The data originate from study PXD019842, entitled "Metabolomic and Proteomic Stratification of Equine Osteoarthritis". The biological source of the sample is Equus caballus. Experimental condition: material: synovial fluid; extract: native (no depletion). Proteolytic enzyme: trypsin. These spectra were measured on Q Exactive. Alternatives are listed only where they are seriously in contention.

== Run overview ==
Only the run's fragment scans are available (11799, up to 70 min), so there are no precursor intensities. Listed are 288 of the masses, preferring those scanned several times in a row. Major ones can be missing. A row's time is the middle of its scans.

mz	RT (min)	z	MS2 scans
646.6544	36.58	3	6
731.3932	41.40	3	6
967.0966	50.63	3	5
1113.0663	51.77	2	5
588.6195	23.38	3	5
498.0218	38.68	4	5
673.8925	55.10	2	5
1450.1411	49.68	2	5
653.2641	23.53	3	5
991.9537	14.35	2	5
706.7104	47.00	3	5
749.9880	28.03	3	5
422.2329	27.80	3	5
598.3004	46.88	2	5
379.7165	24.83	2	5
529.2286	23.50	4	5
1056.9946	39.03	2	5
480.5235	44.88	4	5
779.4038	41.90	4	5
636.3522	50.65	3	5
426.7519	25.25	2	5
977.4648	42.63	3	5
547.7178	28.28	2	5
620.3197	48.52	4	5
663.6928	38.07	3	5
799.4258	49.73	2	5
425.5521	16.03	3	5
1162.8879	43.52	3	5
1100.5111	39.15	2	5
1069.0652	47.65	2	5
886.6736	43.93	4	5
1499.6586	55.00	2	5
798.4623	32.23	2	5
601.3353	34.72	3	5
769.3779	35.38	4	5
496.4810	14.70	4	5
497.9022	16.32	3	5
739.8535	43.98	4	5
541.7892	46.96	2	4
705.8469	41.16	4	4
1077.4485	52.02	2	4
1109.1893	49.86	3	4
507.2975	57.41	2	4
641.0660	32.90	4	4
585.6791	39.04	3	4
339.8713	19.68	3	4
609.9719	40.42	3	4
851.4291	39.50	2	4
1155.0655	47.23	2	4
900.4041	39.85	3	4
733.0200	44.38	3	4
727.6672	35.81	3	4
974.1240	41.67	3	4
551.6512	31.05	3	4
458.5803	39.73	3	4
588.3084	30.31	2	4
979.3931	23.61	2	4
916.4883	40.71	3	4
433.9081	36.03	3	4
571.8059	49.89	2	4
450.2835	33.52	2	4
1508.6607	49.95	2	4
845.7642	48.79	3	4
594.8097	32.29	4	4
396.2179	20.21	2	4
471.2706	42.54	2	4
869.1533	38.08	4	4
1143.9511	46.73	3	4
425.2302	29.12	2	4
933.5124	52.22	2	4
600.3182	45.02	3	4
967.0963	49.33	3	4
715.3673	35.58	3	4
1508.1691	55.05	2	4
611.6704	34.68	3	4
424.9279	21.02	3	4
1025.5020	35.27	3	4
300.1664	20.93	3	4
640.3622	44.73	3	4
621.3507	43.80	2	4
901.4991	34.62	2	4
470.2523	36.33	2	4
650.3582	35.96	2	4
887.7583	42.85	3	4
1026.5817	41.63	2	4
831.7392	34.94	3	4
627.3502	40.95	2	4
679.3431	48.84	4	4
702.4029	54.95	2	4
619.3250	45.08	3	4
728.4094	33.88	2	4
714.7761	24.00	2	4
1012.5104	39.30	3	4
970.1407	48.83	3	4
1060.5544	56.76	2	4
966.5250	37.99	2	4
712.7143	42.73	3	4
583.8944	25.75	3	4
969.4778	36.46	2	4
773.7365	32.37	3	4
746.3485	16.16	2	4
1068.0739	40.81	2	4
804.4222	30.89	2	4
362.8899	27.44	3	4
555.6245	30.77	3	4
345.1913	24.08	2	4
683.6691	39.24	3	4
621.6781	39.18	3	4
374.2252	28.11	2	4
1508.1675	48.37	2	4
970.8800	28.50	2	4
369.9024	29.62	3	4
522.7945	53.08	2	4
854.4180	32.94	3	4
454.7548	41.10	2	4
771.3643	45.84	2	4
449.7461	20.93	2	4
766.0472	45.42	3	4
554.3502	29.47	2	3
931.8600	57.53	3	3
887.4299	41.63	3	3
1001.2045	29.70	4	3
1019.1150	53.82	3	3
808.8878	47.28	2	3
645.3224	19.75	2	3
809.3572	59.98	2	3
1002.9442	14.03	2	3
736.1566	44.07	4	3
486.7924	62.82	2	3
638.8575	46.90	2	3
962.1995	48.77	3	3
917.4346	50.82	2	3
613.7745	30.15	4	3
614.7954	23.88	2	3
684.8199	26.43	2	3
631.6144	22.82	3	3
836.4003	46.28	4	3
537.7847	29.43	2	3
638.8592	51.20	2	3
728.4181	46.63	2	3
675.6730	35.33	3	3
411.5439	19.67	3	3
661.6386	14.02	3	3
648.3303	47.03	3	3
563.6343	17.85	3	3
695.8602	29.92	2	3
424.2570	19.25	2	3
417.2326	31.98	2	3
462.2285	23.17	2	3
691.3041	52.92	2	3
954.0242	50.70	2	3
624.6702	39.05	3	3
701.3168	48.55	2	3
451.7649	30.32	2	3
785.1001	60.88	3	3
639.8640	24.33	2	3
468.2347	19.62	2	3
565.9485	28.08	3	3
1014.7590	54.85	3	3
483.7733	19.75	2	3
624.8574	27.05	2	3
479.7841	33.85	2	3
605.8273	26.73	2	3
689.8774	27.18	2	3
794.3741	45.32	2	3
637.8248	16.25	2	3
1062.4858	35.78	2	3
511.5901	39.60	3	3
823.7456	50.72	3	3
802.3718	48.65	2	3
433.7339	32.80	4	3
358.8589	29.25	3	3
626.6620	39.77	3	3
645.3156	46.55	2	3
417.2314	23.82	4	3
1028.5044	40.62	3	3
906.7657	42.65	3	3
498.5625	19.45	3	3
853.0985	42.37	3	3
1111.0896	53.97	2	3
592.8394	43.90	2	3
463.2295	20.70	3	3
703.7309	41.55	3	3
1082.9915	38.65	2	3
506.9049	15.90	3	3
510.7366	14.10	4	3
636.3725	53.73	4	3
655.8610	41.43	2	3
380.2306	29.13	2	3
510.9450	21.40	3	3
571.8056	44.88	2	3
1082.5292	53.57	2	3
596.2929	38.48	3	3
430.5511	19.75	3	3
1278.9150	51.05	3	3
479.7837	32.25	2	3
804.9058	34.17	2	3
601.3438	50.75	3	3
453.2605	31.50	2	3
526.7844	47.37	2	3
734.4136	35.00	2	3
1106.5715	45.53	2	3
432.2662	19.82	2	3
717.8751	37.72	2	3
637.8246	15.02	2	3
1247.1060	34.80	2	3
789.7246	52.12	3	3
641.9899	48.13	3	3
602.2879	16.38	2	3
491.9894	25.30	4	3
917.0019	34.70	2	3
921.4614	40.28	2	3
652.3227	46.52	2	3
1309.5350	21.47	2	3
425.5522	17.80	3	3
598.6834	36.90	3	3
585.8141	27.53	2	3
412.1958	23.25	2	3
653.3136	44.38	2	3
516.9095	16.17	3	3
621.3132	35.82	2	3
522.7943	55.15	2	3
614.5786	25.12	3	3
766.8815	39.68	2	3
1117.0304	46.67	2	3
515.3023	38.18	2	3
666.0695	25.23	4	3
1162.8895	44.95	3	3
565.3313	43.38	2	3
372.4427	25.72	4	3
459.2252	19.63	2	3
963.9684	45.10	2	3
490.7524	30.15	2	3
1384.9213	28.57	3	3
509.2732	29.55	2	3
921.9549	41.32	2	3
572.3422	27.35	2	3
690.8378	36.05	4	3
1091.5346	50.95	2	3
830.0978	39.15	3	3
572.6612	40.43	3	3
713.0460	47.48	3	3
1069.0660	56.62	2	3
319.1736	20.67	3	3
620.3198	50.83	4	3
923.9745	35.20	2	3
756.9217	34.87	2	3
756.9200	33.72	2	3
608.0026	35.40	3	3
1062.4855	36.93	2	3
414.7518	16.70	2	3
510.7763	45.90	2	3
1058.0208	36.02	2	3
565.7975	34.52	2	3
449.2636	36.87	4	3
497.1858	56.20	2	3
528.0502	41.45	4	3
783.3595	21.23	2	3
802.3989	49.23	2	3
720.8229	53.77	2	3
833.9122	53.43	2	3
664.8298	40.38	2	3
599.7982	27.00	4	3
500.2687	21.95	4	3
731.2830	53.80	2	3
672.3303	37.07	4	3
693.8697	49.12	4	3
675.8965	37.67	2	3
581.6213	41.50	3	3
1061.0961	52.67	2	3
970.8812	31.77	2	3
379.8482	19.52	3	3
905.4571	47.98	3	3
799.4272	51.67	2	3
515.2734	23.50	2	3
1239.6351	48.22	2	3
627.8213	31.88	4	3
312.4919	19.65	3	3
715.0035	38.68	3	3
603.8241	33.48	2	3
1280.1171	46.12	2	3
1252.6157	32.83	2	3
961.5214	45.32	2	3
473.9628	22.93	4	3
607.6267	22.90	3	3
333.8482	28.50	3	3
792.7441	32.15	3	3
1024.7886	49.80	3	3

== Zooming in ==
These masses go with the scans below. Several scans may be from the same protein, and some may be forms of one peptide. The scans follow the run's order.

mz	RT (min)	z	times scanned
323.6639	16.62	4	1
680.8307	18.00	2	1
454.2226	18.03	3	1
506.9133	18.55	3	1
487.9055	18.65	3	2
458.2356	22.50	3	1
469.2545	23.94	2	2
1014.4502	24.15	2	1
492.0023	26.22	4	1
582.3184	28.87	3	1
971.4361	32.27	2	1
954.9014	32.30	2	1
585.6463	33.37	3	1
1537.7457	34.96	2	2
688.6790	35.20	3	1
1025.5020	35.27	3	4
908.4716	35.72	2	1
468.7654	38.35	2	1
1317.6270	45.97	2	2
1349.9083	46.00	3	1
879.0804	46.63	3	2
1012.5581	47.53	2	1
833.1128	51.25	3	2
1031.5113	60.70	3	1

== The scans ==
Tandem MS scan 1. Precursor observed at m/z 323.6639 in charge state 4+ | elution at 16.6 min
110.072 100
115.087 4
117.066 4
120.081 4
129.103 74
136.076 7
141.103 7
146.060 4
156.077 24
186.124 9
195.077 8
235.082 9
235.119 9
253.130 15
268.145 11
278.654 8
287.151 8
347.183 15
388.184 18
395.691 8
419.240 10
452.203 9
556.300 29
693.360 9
Annotation: 156.08 [y1 +H], 253.13 [y2 +P], 556.30 [y4 +FR], 278.65 [y4 2+], 693.36 [y5 +H], 347.18 [y5 2+], 388.18 [b4], 235.12 [y2-H2O], 395.69 [y6-NH3 2+], 117.07 [a2], 186.12 [internal GK], 110.07 [imm H], 120.08 [imm F]
ID: SGKDPNHFRPH (0.99)
From: Serum amyloid A protein (SAA1, P19857)

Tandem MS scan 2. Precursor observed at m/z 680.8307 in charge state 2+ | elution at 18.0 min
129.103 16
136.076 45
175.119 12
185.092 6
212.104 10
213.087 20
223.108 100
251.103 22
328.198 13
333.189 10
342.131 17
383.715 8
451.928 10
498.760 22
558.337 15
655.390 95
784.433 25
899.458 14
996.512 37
Annotation: 175.12 [y1 +R], 333.19 [y3 +TG], 558.34 [y5 +PK], 655.39 [y6 +P], 328.20 [y6 2+], 784.43 [y7 +E], 899.46 [y8 +D], 996.51 [y9 +P], 498.76 [y9 2+], 251.10 [b2 +SY], 383.72 [y7-H2O 2+], 223.11 [a2], 185.09 [internal PD-CO], 212.10 [internal NP], 213.09 [internal PD], 342.13 [internal PDE], 136.08 [imm Y]
ID: SYNPDEPPKTGR (0.99)
From: Fibrinogen gamma chain (FGG, F6W2Y1)

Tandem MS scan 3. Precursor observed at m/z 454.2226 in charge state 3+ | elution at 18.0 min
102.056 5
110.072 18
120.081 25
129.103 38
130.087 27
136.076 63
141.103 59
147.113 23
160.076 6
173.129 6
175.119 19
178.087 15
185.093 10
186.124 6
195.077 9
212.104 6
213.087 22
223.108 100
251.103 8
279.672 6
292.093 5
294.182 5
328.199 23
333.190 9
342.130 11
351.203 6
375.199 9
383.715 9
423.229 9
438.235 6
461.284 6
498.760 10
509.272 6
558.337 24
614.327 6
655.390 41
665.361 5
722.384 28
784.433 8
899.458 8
The same neutral mass as scan 2, at another charge and at about the same time. Recurring here: that scan's y1, y3, y5, y6, y6 2+, y7, y8 and y9 2+.
Annotation: 175.12 [y1 +R], 333.19 [y3 +TG], 461.28 [y4 +K], 558.34 [y5 +P], 279.67 [y5 2+], 655.39 [y6 +P], 328.20 [y6 2+], 784.43 [y7 +E], 899.46 [y8 +D], 498.76 [y9 2+ +P], 251.10 [b2 +SY], 383.72 [y7-H2O 2+], 223.11 [a2], 185.09 [internal PD-CO], 212.10 [internal NP], 213.09 [internal PD], 342.13 [internal PDE], 102.06 [imm E], 136.08 [imm Y]
ID: SYNPDEPPKTGR (0.99)
From: Fibrinogen gamma chain (FGG, F6W2Y1)

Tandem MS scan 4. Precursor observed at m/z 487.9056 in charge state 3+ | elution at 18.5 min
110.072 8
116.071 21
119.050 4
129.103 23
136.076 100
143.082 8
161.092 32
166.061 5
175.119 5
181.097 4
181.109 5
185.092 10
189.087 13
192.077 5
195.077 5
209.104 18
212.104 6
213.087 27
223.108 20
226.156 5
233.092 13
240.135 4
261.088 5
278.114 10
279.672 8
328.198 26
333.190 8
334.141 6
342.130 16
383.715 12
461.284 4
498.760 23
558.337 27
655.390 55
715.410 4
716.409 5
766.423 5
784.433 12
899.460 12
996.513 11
Compared with scan 2, the neutral mass is about 101.05 Da heavier. Recurring here: scan 2's y3, y5, y6, y6 2+, y7, y8, y9 and y9 2+.
Annotation: 175.12 [y1 +R], 333.19 [y3 +TG], 461.28 [y4 +K], 558.34 [y5 +P], 279.67 [y5 2+], 655.39 [y6 +P], 328.20 [y6 2+], 784.43 [y7 +E], 899.46 [y8 +D], 996.51 [y9 +P], 498.76 [y9 2+], 189.09 [b2 +TS], 766.42 [y7-H2O], 383.72 [y7-H2O 2+], 334.14 [b3-H2O], 161.09 [a2], 185.09 [internal PD-CO], 212.10 [internal NP], 213.09 [internal PD], 226.16 [internal PK], 278.11 [internal YN], 342.13 [internal PDE], 136.08 [imm Y]
ID: TSYNPDEPPKTGR (0.99)
From: Fibrinogen gamma chain (FGG, F6W2Y1)

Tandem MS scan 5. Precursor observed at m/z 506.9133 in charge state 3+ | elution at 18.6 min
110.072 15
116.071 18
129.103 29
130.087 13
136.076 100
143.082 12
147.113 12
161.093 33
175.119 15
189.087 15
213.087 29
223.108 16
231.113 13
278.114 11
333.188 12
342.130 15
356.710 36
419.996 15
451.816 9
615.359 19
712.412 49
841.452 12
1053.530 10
Relative to scan 4, this peptide measures about 57.02 Da heavier. The peaks in common include that scan's b2, y1 and y3. Shifted by that mass, divided by the ion's charge: that scan's y5 to 615.36, y6 to 712.41, y6 2+ to 356.71, y7 to 841.45, y9 to 1053.53.
Annotation: 175.12 [y1 +R], 333.19 [y3 +TG], 615.36 [y5 +PK(cam)], 712.41 [y6 +P], 356.71 [y6 2+], 841.45 [y7 +E], 1053.53 [y9 +PD], 189.09 [b2 +TS], 161.09 [a2], 213.09 [internal PD], 278.11 [internal YN], 342.13 [internal PDE], 136.08 [imm Y]
ID: TSYNPDEPPK(cam)TGR (0.75) or something unlisted (0.25)
From: Fibrinogen gamma chain (FGG, F6W2Y1), if the peptide is right

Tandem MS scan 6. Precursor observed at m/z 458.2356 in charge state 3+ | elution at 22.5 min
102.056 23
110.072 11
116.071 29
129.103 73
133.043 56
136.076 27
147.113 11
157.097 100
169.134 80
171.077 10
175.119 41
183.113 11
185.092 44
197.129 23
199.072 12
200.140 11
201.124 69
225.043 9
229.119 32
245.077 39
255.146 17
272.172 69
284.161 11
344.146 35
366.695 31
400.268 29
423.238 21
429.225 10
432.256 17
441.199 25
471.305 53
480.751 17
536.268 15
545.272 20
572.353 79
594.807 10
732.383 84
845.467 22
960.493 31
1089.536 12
Annotation: 175.12 [y1 +R], 272.17 [y2 +P], 400.27 [y3 +K], 471.31 [y4 +A], 572.35 [y5 +T], 732.38 [y6 +C(cam)], 366.70 [y6 2+], 845.47 [y7 +I], 423.24 [y7 2+], 960.49 [y8 +D], 480.75 [y8 2+], 1089.54 [y9 +E], 545.27 [y9 2+], 594.81 [y10 2+ +V], 429.23 [y11 3+ +P], 185.09 [b2 +SP], 284.16 [b3 +V], 255.15 [y2-NH3], 536.27 [y9-H2O 2+], 157.10 [a2], 169.13 [internal PV-CO], 197.13 [internal PV], 200.14 [internal AK], 201.12 [internal VE-CO], 229.12 [internal VE], 245.08 [internal ED], 344.15 [internal VED], 441.20 [internal PVED], 102.06 [imm E], 133.04 [imm C(cam)]
ID: SPVEDIC(cam)TAKPR (0.99)
From: Antithrombin-III (SERPINC1, A0A9L0S3J2)

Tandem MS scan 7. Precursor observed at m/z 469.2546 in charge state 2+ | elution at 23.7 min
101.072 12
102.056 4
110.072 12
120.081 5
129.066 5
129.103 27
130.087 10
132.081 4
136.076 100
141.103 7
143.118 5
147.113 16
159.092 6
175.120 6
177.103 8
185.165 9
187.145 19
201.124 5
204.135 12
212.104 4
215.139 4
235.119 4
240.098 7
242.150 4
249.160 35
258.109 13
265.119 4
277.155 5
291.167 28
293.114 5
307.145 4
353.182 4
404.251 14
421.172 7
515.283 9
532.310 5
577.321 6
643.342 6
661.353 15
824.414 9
Annotation: 147.11 [y1 +K], 204.14 [y2 +G], 291.17 [y3 +S], 404.25 [y4 +L], 532.31 [y5 +Q], 661.35 [y6 +E], 824.41 [y7 +Y], 277.16 [b2 +LY], 129.10 [y1-H2O], 130.09 [y1-NH3], 515.28 [y5-NH3], 643.34 [y6-H2O], 249.16 [a2], 201.12 [internal LS], 240.10 [internal EQ-H2O], 242.15 [internal QL], 258.11 [internal EQ], 265.12 [internal YE-CO], 293.11 [internal YE], 421.17 [internal YEQ], 101.07 [imm Q], 102.06 [imm E], 136.08 [imm Y]
ID: LYEQLSGK (0.99)
From: Phosphatidylethanolamine-binding protein 1 (PEBP1, A0A9L0SR42)

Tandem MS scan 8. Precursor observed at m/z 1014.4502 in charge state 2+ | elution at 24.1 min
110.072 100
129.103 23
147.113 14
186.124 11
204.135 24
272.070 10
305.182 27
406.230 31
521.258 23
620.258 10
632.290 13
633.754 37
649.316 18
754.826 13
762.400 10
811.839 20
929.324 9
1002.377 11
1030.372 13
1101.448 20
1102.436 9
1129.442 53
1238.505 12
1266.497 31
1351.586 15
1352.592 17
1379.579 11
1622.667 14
Annotation: 147.11 [y1 +K], 204.14 [y2 +G], 305.18 [y3 +T], 406.23 [y4 +T], 521.26 [y5 +D], 649.32 [y6 +Q], 762.40 [y7 +I], 272.07 [b2 +C(cam)Q(-nh3)], 929.32 [b7], 1030.37 [b8 +T], 1129.44 [b9 +V], 1266.50 [b10 +H], 633.75 [b10 2+], 1379.58 [b11 +I], 1622.67 [b13 +QD], 811.84 [b13 2+], 129.10 [y1-H2O], 186.12 [y2-H2O], 632.29 [y6-NH3], 1002.38 [a8], 1101.45 [a9], 1238.51 [a10], 1351.59 [a11], 110.07 [imm H], 1352.59 [a11 isotope]
ID: C(cam)Q(-nh3)EPC(cam)RDTVHIQDTTGK (0.75) or something unlisted (0.25)
From: Fibrinogen gamma chain (FGG, F6W2Y1), if the peptide is right

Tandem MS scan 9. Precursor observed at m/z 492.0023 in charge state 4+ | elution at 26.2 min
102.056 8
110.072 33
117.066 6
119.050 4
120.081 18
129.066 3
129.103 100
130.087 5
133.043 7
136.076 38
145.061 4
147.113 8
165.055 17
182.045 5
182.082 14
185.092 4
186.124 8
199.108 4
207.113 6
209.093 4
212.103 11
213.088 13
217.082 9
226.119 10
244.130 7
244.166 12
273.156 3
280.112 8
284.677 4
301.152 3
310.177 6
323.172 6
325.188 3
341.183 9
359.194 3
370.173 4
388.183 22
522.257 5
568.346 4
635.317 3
Annotation: 182.08 [y1 +Y], 310.18 [y2 +K], 522.26 [y4 +PD], 145.06 [b2 +SG], 273.16 [b3 +K], 388.18 [b4 +D], 370.17 [b4-H2O], 117.07 [a2], 301.15 [internal GKD], 341.18 [internal KDP], 110.07 [imm H], 120.08 [imm F], 136.08 [imm Y]
ID: SGKDPNHFRPHGLPDKY (0.90)
From: Serum amyloid A protein (SAA1, P19857)

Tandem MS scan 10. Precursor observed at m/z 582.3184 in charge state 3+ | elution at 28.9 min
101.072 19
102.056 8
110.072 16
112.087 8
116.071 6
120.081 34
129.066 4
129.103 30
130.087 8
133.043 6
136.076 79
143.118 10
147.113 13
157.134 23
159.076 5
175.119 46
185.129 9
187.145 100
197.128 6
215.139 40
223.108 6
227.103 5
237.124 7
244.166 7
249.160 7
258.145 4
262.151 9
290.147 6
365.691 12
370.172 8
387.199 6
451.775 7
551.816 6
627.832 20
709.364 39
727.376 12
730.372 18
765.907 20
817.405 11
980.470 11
Annotation: 175.12 [y1 +R], 290.15 [y2 +D], 387.20 [y3 +P], 627.83 [y12 2+], 709.36 [y13 2+ +Y], 765.91 [y14 2+ +I], 215.14 [b2 +TL], 370.17 [y3-NH3], 197.13 [b2-H2O], 187.15 [a2], 159.08 [internal AS], 112.09 [imm R-NH3], 136.08 [imm Y]
ID: TLIYATN(-nh3)KRASGVPDR (0.35) or something unlisted (0.65)
From: a variant or close relative of Immmunoglobulin lambda light chain variable region (IGL, A0A0A1E6F3), if the peptide is right

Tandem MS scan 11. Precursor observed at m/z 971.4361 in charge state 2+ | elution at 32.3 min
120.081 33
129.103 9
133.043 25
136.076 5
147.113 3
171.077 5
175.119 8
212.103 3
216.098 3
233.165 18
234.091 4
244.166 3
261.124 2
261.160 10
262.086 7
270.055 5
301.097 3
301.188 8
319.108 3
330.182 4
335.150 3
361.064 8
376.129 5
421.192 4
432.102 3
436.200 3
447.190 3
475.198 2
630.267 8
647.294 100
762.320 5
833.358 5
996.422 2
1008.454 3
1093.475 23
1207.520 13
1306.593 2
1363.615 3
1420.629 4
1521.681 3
Annotation: 175.12 [y1 +R], 335.15 [y2 +C(cam)], 436.20 [y3 +T], 647.29 [y5 +PN], 762.32 [y6 +D], 833.36 [y7 +A], 996.42 [y8 +Y], 1093.48 [y9 +P], 1207.52 [y10 +N], 1306.59 [y11 +V], 1363.62 [y12 +G], 1420.63 [y13 +G], 1521.68 [y14 +T], 261.16 [b2 +FL], 421.19 [b3 +C(cam)], 630.27 [y5-NH3], 233.17 [a2], 212.10 [internal NP], 216.10 [internal NT], 234.09 [internal C(cam)T-CO], 261.12 [internal PY], 262.09 [internal C(cam)T], 301.10 [internal C(cam)TG-H2O], 319.11 [internal C(cam)TG], 376.13 [internal NTC(cam)], 447.19 [internal PYAD], 120.08 [imm F], 133.04 [imm C(cam)], 136.08 [imm Y]
ID: FLC(cam)TGGVNPYADPNTC(cam)R (0.99)
From: Complement factor B (CFB, A0A3Q2IDD2)

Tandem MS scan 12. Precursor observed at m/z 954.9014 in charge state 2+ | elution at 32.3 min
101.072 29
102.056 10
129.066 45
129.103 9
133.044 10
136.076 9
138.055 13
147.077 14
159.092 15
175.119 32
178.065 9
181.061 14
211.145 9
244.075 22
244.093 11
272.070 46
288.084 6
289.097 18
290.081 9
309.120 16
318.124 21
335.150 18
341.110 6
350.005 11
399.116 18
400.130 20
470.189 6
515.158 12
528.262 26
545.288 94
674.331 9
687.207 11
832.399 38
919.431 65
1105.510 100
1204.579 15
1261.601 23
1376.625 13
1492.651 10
Annotation: 175.12 [y1 +R], 335.15 [y2 +C(cam)], 545.29 [y4 +PI], 674.33 [y5 +E], 832.40 [y7 +GT], 919.43 [y8 +S], 1105.51 [y9 +W], 1204.58 [y10 +V], 1261.60 [y11 +G], 1376.63 [y12 +D], 290.08 [b2 +EC(cam)], 318.12 [y2-NH3], 528.26 [y4-NH3], 272.07 [b2-H2O], 400.13 [b3-H2O], 515.16 [b4-H2O], 687.21 [b6-H2O], 102.06 [a1], 211.15 [internal PI], 244.09 [internal QD], 288.08 [internal DDG], 289.10 [internal C(cam)Q], 101.07 [imm Q], 133.04 [imm C(cam)], 159.09 [imm W]
ID: EC(cam)QDDGVWSGTEPIC(cam)R (0.99)
From: Complement C2 (C2, A0A3Q2IDE0)

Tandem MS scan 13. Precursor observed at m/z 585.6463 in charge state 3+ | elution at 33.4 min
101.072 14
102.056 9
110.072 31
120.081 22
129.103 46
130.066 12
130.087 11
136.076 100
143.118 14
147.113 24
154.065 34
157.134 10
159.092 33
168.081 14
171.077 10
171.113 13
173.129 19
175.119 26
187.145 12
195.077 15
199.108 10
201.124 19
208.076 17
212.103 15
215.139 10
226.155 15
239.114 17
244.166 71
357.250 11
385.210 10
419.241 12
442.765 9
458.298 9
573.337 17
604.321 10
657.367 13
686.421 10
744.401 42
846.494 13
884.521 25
Annotation: 147.11 [y1 +K], 244.17 [y2 +P], 357.25 [y3 +L], 458.30 [y4 +T], 846.49 [y8], 129.10 [y1-H2O], 130.09 [y1-NH3], 226.16 [y2-H2O], 199.11 [b2-NH3], 136.08 [imm Y]
ID: SKDNTYSLSSTLTLPK (0.90)
From: Ig-like domain-containing protein (A0A3Q2LJM7)

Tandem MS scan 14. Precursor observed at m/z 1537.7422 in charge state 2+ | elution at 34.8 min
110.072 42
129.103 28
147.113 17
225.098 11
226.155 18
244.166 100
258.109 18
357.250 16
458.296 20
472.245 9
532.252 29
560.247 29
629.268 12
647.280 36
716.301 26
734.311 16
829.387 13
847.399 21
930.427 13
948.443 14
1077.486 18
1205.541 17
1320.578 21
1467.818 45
Compared with scan 13, this peptide measures about 1319.55 Da heavier. Shared peaks include scan 13's y1, y2, y3 and y4.
Annotation: 147.11 [y1 +K], 244.17 [y2 +P], 357.25 [y3 +L], 458.30 [y4 +T], 560.25 [b5], 647.28 [b6 +S], 734.31 [b7 +S], 847.40 [b8 +L], 948.44 [b9 +T], 1077.49 [b10 +E], 1205.54 [b11 +Q], 1320.58 [b12 +D], 129.10 [y1-H2O], 226.16 [y2-H2O], 258.11 [b3-H2O], 629.27 [b6-H2O], 716.30 [b7-H2O], 829.39 [b8-H2O], 930.43 [b9-H2O], 532.25 [a5], 225.10 [internal HS], 110.07 [imm H]
ID: TSSFHSSLTEQDSKDNTYSLSSTLTLPK (0.90)
From: Ig-like domain-containing protein (A0A3Q2LJM7)

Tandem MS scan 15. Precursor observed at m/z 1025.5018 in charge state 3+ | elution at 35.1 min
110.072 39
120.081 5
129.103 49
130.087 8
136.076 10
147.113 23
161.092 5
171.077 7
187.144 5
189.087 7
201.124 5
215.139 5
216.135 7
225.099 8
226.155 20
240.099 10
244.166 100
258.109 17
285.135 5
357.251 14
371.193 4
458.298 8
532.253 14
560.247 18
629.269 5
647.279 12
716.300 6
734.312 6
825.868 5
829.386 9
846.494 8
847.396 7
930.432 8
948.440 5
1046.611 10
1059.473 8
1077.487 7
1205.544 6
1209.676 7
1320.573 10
Same neutral mass as scan 14, at another charge and at about the same time. Recurring here: that scan's b9, b10, b11, b12, y1, y2, y3 and y4.
Annotation: 147.11 [y1 +K], 244.17 [y2 +P], 357.25 [y3 +L], 458.30 [y4 +T], 846.49 [y8], 1046.61 [y10 +SL], 1209.68 [y11 +Y], 189.09 [b2 +TS], 560.25 [b5 +SFH], 647.28 [b6 +S], 734.31 [b7 +S], 847.40 [b8 +L], 948.44 [b9 +T], 1077.49 [b10 +E], 1205.54 [b11 +Q], 1320.57 [b12 +D], 825.87 [b15 2+ +SKD], 129.10 [y1-H2O], 130.09 [y1-NH3], 226.16 [y2-H2O], 171.08 [b2-H2O], 258.11 [b3-H2O], 629.27 [b6-H2O], 716.30 [b7-H2O], 829.39 [b8-H2O], 930.43 [b9-H2O], 1059.47 [b10-H2O], 161.09 [a2], 532.25 [a5], 187.14 [internal LT-CO], 201.12 [internal SL], 215.14 [internal LT], 216.14 [internal SK], 225.10 [internal HS], 285.14 [internal FH], 110.07 [imm H], 120.08 [imm F], 136.08 [imm Y]
ID: TSSFHSSLTEQDSKDNTYSLSSTLTLPK (0.99)
From: Ig-like domain-containing protein (A0A3Q2LJM7)

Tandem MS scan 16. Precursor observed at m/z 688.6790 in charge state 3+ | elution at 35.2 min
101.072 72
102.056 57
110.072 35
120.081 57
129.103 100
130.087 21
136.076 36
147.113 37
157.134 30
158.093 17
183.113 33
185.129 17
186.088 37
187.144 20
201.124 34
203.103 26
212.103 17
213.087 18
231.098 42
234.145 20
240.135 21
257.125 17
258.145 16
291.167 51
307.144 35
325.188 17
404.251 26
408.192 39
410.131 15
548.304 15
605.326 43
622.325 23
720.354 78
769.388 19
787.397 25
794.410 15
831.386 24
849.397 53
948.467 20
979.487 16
Annotation: 147.11 [y1 +K], 234.15 [y2 +S], 291.17 [y3 +G], 404.25 [y4 +L], 548.30 [y6 +GS], 605.33 [y7 +G], 720.35 [y8 +N(deam)], 849.40 [y9 +E], 948.47 [y10 +V], 769.39 [y15 2+], 258.15 [b2 +EK], 787.40 [b7], 129.10 [y1-H2O], 130.09 [y1-NH3], 831.39 [y9-H2O], 240.14 [b2-H2O], 102.06 [a1], 183.11 [internal VT-H2O], 201.12 [internal VT], 203.10 [internal TE-CO], 213.09 [internal PD], 231.10 [internal TE], 120.08 [imm F]
ID: EKGPDFLVTEVEN(deam)GGSLGSK (0.99)
From: Pyruvate kinase (PKM, A0A3Q2I196)

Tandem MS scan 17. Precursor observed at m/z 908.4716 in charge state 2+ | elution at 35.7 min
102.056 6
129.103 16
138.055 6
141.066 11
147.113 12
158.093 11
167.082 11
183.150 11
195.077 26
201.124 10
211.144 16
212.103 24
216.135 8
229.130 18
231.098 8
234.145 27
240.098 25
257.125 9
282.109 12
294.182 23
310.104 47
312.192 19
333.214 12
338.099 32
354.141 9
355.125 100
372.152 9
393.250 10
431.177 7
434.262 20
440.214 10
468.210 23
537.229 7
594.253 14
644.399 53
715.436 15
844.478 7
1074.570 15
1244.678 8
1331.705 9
Annotation: nothing assigned
ID: unidentified

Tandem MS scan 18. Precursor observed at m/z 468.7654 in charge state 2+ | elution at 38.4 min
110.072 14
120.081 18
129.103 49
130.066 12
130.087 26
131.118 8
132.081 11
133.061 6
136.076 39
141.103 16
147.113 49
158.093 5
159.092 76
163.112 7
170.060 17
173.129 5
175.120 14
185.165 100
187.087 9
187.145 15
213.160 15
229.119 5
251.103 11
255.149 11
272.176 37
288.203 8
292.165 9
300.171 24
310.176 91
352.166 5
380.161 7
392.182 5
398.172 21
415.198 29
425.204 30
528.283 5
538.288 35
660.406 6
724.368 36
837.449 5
Annotation: 147.11 [y1 +K], 310.18 [y2 +Y], 425.20 [y3 +D], 538.29 [y4 +L], 724.37 [y5 +W], 837.45 [y6 +L], 213.16 [b2 +VL], 129.10 [y1-H2O], 130.09 [y1-NH3], 292.17 [y2-H2O], 185.17 [a2], 229.12 [internal LD], 272.18 [internal LW-CO], 300.17 [internal LW], 392.18 [internal LDY], 415.20 [internal WLD], 528.28 [internal LWLD], 136.08 [imm Y], 159.09 [imm W]
ID: VLWLDYK (0.99)
From: Pyruvate kinase (PKM, A0A3Q2I196)

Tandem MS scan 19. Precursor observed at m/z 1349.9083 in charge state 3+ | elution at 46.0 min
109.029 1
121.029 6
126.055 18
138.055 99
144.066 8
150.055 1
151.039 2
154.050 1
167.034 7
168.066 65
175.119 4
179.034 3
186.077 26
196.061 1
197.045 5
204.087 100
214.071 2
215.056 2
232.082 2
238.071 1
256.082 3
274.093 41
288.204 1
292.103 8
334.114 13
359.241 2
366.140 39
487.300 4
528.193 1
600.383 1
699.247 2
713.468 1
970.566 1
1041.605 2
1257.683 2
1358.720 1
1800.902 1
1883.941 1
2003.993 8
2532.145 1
Annotation: 175.12 [y1 +R], 288.20 [y2 +I], 359.24 [y3 +A], 487.30 [y4 +Q], 600.38 [y5 +I], 713.47 [y6 +L], 970.57 [y8 +EQ], 1041.61 [y9 +A], 1257.68 [y11 +SE], 1358.72 [y12 +T], 138.06 [oxonium HexNAc fragment], 144.07 [oxonium HexNAc fragment], 168.07 [oxonium HexNAc-2H2O], 186.08 [oxonium HexNAc-H2O], 204.09 [oxonium HexNAc], 274.09 [oxonium NeuAc-H2O], 292.10 [oxonium NeuAc], 366.14 [oxonium HexHexNAc], 528.19 [oxonium Hex2HexNAc], 1800.90 [Y0], 2003.99 [Y1]
ID: AEN(HexNAc5Hex4NeuAc2)QTSEAEQLIQAIR with an M+1 precursor (0.90)
From: Fibrinogen gamma chain (FGG, F6W2Y1)

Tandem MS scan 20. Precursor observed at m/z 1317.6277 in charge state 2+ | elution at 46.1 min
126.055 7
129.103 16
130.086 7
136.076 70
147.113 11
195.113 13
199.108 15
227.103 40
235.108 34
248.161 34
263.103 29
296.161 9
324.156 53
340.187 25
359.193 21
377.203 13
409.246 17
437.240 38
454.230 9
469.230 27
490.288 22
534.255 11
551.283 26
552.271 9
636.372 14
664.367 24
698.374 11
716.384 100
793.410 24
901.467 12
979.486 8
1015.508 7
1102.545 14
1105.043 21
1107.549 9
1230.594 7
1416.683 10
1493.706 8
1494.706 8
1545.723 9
Annotation: 147.11 [y1 +K], 248.16 [y2 +T], 377.20 [y3 +E], 490.29 [y4 +L], 716.38 [y6 +PE], 901.47 [y8 +GQ], 1015.51 [y9 +N], 1102.55 [y10 +S], 1230.59 [y11 +Q], 1416.68 [y12 +W], 1545.72 [y13 +E], 1105.04 [y19 2+], 263.10 [b2 +DF], 129.10 [y1-H2O], 130.09 [y1-NH3], 359.19 [y3-H2O], 698.37 [y6-H2O], 235.11 [a2], 195.11 [internal PP], 199.11 [internal PE-CO], 227.10 [internal PE], 324.16 [internal PPE], 340.19 [internal PEI], 437.24 [internal PPEI], 454.23 [internal PEIN], 469.23 [internal PELE], 551.28 [internal PPEIN], 664.37 [internal PPEINI], 136.08 [imm Y]
ID: DFYPPEINIEWQSNGQPELETK (0.99)
From: Immunoglobulin heavy constant mu (IGHM, A0A3Q2I9S7)

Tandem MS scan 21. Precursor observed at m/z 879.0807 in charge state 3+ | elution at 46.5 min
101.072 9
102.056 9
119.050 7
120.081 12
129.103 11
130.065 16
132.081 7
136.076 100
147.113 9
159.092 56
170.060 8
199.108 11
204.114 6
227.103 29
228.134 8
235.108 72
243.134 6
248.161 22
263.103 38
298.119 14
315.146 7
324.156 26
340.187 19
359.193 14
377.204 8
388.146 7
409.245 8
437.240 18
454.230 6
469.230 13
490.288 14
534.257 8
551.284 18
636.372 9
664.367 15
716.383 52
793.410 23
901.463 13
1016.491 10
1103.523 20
Against scan 20, this peptide measures about 0.98 Da heavier. Shared peaks include scan 20's b2, y1, y2, y3, y4, y6 and y8. Moved by the same mass: that scan's y9 to 1016.49, y10 to 1103.52.
Annotation: 147.11 [y1 +K], 248.16 [y2 +T], 377.20 [y3 +E], 490.29 [y4 +L], 716.38 [y6 +PE], 901.46 [y8 +GQ], 1016.49 [y9 +N(deam)], 1103.52 [y10 +S], 263.10 [b2 +DF], 129.10 [y1-H2O], 359.19 [y3-H2O], 235.11 [a2], 199.11 [internal PE-CO], 227.10 [internal PE], 228.13 [internal IN], 243.13 [internal EI], 315.15 [internal WQ], 324.16 [internal PPE], 340.19 [internal PEI], 388.15 [internal QSN(deam)G], 437.24 [internal PPEI], 454.23 [internal PEIN], 469.23 [internal PELE], 551.28 [internal PPEIN], 664.37 [internal PPEINI], 101.07 [imm Q], 102.06 [imm E], 120.08 [imm F], 136.08 [imm Y], 159.09 [imm W]
ID: DFYPPEINIEWQSN(deam)GQPELETK (0.90)
From: Immunoglobulin heavy constant mu (IGHM, A0A3Q2I9S7)

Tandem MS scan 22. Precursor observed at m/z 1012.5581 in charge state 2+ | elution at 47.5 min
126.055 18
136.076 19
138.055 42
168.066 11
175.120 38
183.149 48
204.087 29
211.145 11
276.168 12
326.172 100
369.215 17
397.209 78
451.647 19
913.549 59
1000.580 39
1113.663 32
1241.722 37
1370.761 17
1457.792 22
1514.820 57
Annotation: 175.12 [y1 +R], 913.55 [y9], 1000.58 [y10 +S], 1113.66 [y11 +L], 1241.72 [y13 +GA], 1370.76 [y14 +E], 1457.79 [y15 +S], 1514.82 [y16 +G], 211.15 [b2 +PL], 326.17 [b3 +D], 397.21 [b4 +A], 183.15 [a2], 369.22 [a4]
ID: PLDALGSEGALSPGGLTSLLR (0.99)
From: C4a anaphylatoxin (LOC100059239, A0A9L0R7H5)

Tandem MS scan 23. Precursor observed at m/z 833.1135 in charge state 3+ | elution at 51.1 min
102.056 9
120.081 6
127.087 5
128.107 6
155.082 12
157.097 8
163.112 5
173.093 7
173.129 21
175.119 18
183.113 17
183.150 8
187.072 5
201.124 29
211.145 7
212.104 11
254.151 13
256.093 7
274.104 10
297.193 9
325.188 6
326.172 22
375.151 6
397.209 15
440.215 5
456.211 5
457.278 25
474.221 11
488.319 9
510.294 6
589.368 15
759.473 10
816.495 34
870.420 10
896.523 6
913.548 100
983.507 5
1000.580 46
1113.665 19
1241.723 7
Relative to scan 22, this peptide measures about 473.22 Da heavier. Shared peaks include that scan's y1, y9, y10, y11 and y13. Moved by the same mass: that scan's b4 to 870.42 (b9 here).
Annotation: 175.12 [y1 +R], 488.32 [y4 +SLL], 589.37 [y5 +T], 759.47 [y7 +GL], 816.50 [y8 +G], 913.55 [y9 +P], 457.28 [y9 2+], 1000.58 [y10 +S], 1113.67 [y11 +L], 1241.72 [y13 +GA], 201.12 [b2 +VT], 474.22 [b5 +ASD], 870.42 [b9], 983.51 [b10 +L], 896.52 [y9-NH3], 183.11 [b2-H2O], 254.15 [b3-H2O], 456.21 [b5-H2O], 173.13 [a2], 127.09 [internal PG-CO], 155.08 [internal PG], 173.09 [internal TA], 183.15 [internal PL-CO], 187.07 [internal DA], 211.15 [internal PL], 212.10 [internal PGG], 256.09 [internal ASD-H2O], 274.10 [internal ASD], 325.19 [internal PGGL], 326.17 [internal DPL], 375.15 [internal TASD], 397.21 [internal PLDA], 510.29 [internal PLDAL], 102.06 [imm E]
ID: VTASDPLDALGSEGALSPGGLTSLLR (0.99)
From: C4a anaphylatoxin (LOC100059239, A0A9L0R7H5)

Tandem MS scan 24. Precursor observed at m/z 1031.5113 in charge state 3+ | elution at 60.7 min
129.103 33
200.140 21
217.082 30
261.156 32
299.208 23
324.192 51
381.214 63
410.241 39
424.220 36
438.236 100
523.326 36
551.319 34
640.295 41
Annotation: 261.16 [y2 +NK], 424.22 [y3 +Y], 640.30 [y5 +SE], 324.19 [b3 +(pyro)-QLV], 381.21 [b4 +G], 438.24 [b5 +G], 551.32 [b6 +I], 129.10 [y1-H2O], 410.24 [a5], 523.33 [a6], 217.08 [internal SE]
ID: (pyro)-QLVGGISEADISEQGVQQALDFALSEYNK (0.90)
From: Cystatin C (CST3, A0A3Q2I5T2)

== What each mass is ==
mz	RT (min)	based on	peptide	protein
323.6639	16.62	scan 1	SGKDPNHFRPH	SAA1
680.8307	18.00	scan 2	SYNPDEPPKTGR	FGG
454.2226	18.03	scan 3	SYNPDEPPKTGR	FGG
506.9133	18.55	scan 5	TSYNPDEPPK(cam)TGR (uncertain)	FGG, if the peptide is right
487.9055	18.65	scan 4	TSYNPDEPPKTGR	FGG
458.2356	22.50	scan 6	SPVEDIC(cam)TAKPR	SERPINC1
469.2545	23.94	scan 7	LYEQLSGK	PEBP1
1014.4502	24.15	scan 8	C(cam)Q(-nh3)EPC(cam)RDTVHIQDTTGK (uncertain)	FGG, if the peptide is right
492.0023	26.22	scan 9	SGKDPNHFRPHGLPDKY	SAA1
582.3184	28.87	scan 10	TLIYATN(-nh3)KRASGVPDR (only a guess)	a variant or close relative of IGL, if the peptide is right
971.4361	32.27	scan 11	FLC(cam)TGGVNPYADPNTC(cam)R	CFB
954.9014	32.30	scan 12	EC(cam)QDDGVWSGTEPIC(cam)R	Complement C2 (A0A3Q2IDE0)
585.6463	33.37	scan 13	SKDNTYSLSSTLTLPK	Ig-like domain-containing protein (A0A3Q2LJM7)
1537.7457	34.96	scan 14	TSSFHSSLTEQDSKDNTYSLSSTLTLPK	Ig-like domain-containing protein (A0A3Q2LJM7)
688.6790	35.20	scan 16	EKGPDFLVTEVEN(deam)GGSLGSK	PKM
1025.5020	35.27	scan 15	TSSFHSSLTEQDSKDNTYSLSSTLTLPK	Ig-like domain-containing protein (A0A3Q2LJM7)
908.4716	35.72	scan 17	unlabelled	-
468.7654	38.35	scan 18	VLWLDYK	PKM
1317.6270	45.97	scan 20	DFYPPEINIEWQSNGQPELETK	IGHM
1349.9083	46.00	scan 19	AEN(HexNAc5Hex4NeuAc2)QTSEAEQLIQAIR with an M+1 precursor	FGG
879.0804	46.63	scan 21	DFYPPEINIEWQSN(deam)GQPELETK	IGHM
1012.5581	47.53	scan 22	PLDALGSEGALSPGGLTSLLR	C4a anaphylatoxin (A0A9L0R7H5)
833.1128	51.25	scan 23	VTASDPLDALGSEGALSPGGLTSLLR	C4a anaphylatoxin (A0A9L0R7H5)
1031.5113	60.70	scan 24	(pyro)-QLVGGISEADISEQGVQQALDFALSEYNK	CST3

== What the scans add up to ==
- Scans 1 and 9: 2 peptides of Serum amyloid A protein (SAA1, P19857). These scans cover residues 94-110 of its 110 residues.
- Scans 2, 3, 4 and 19: 3 peptides of Fibrinogen gamma chain (FGG, F6W2Y1). These scans cover residues 76-104 of its 444 residues. Scans 5 and 8 may belong here too.
- Scans 13, 14 and 15: 2 peptides of Ig-like domain-containing protein (A0A3Q2LJM7). These scans cover residues 86-113 of its 144 residues.
- Scans 16 and 18: 2 peptides of Pyruvate kinase (PKM, A0A3Q2I196). These scans cover residues 222-228 and 253-272 of its 597 residues.
- Scans 22 and 23: 2 peptides of C4a anaphylatoxin (LOC100059239, A0A9L0R7H5). These scans cover residues 980-1005 of its 1744 residues.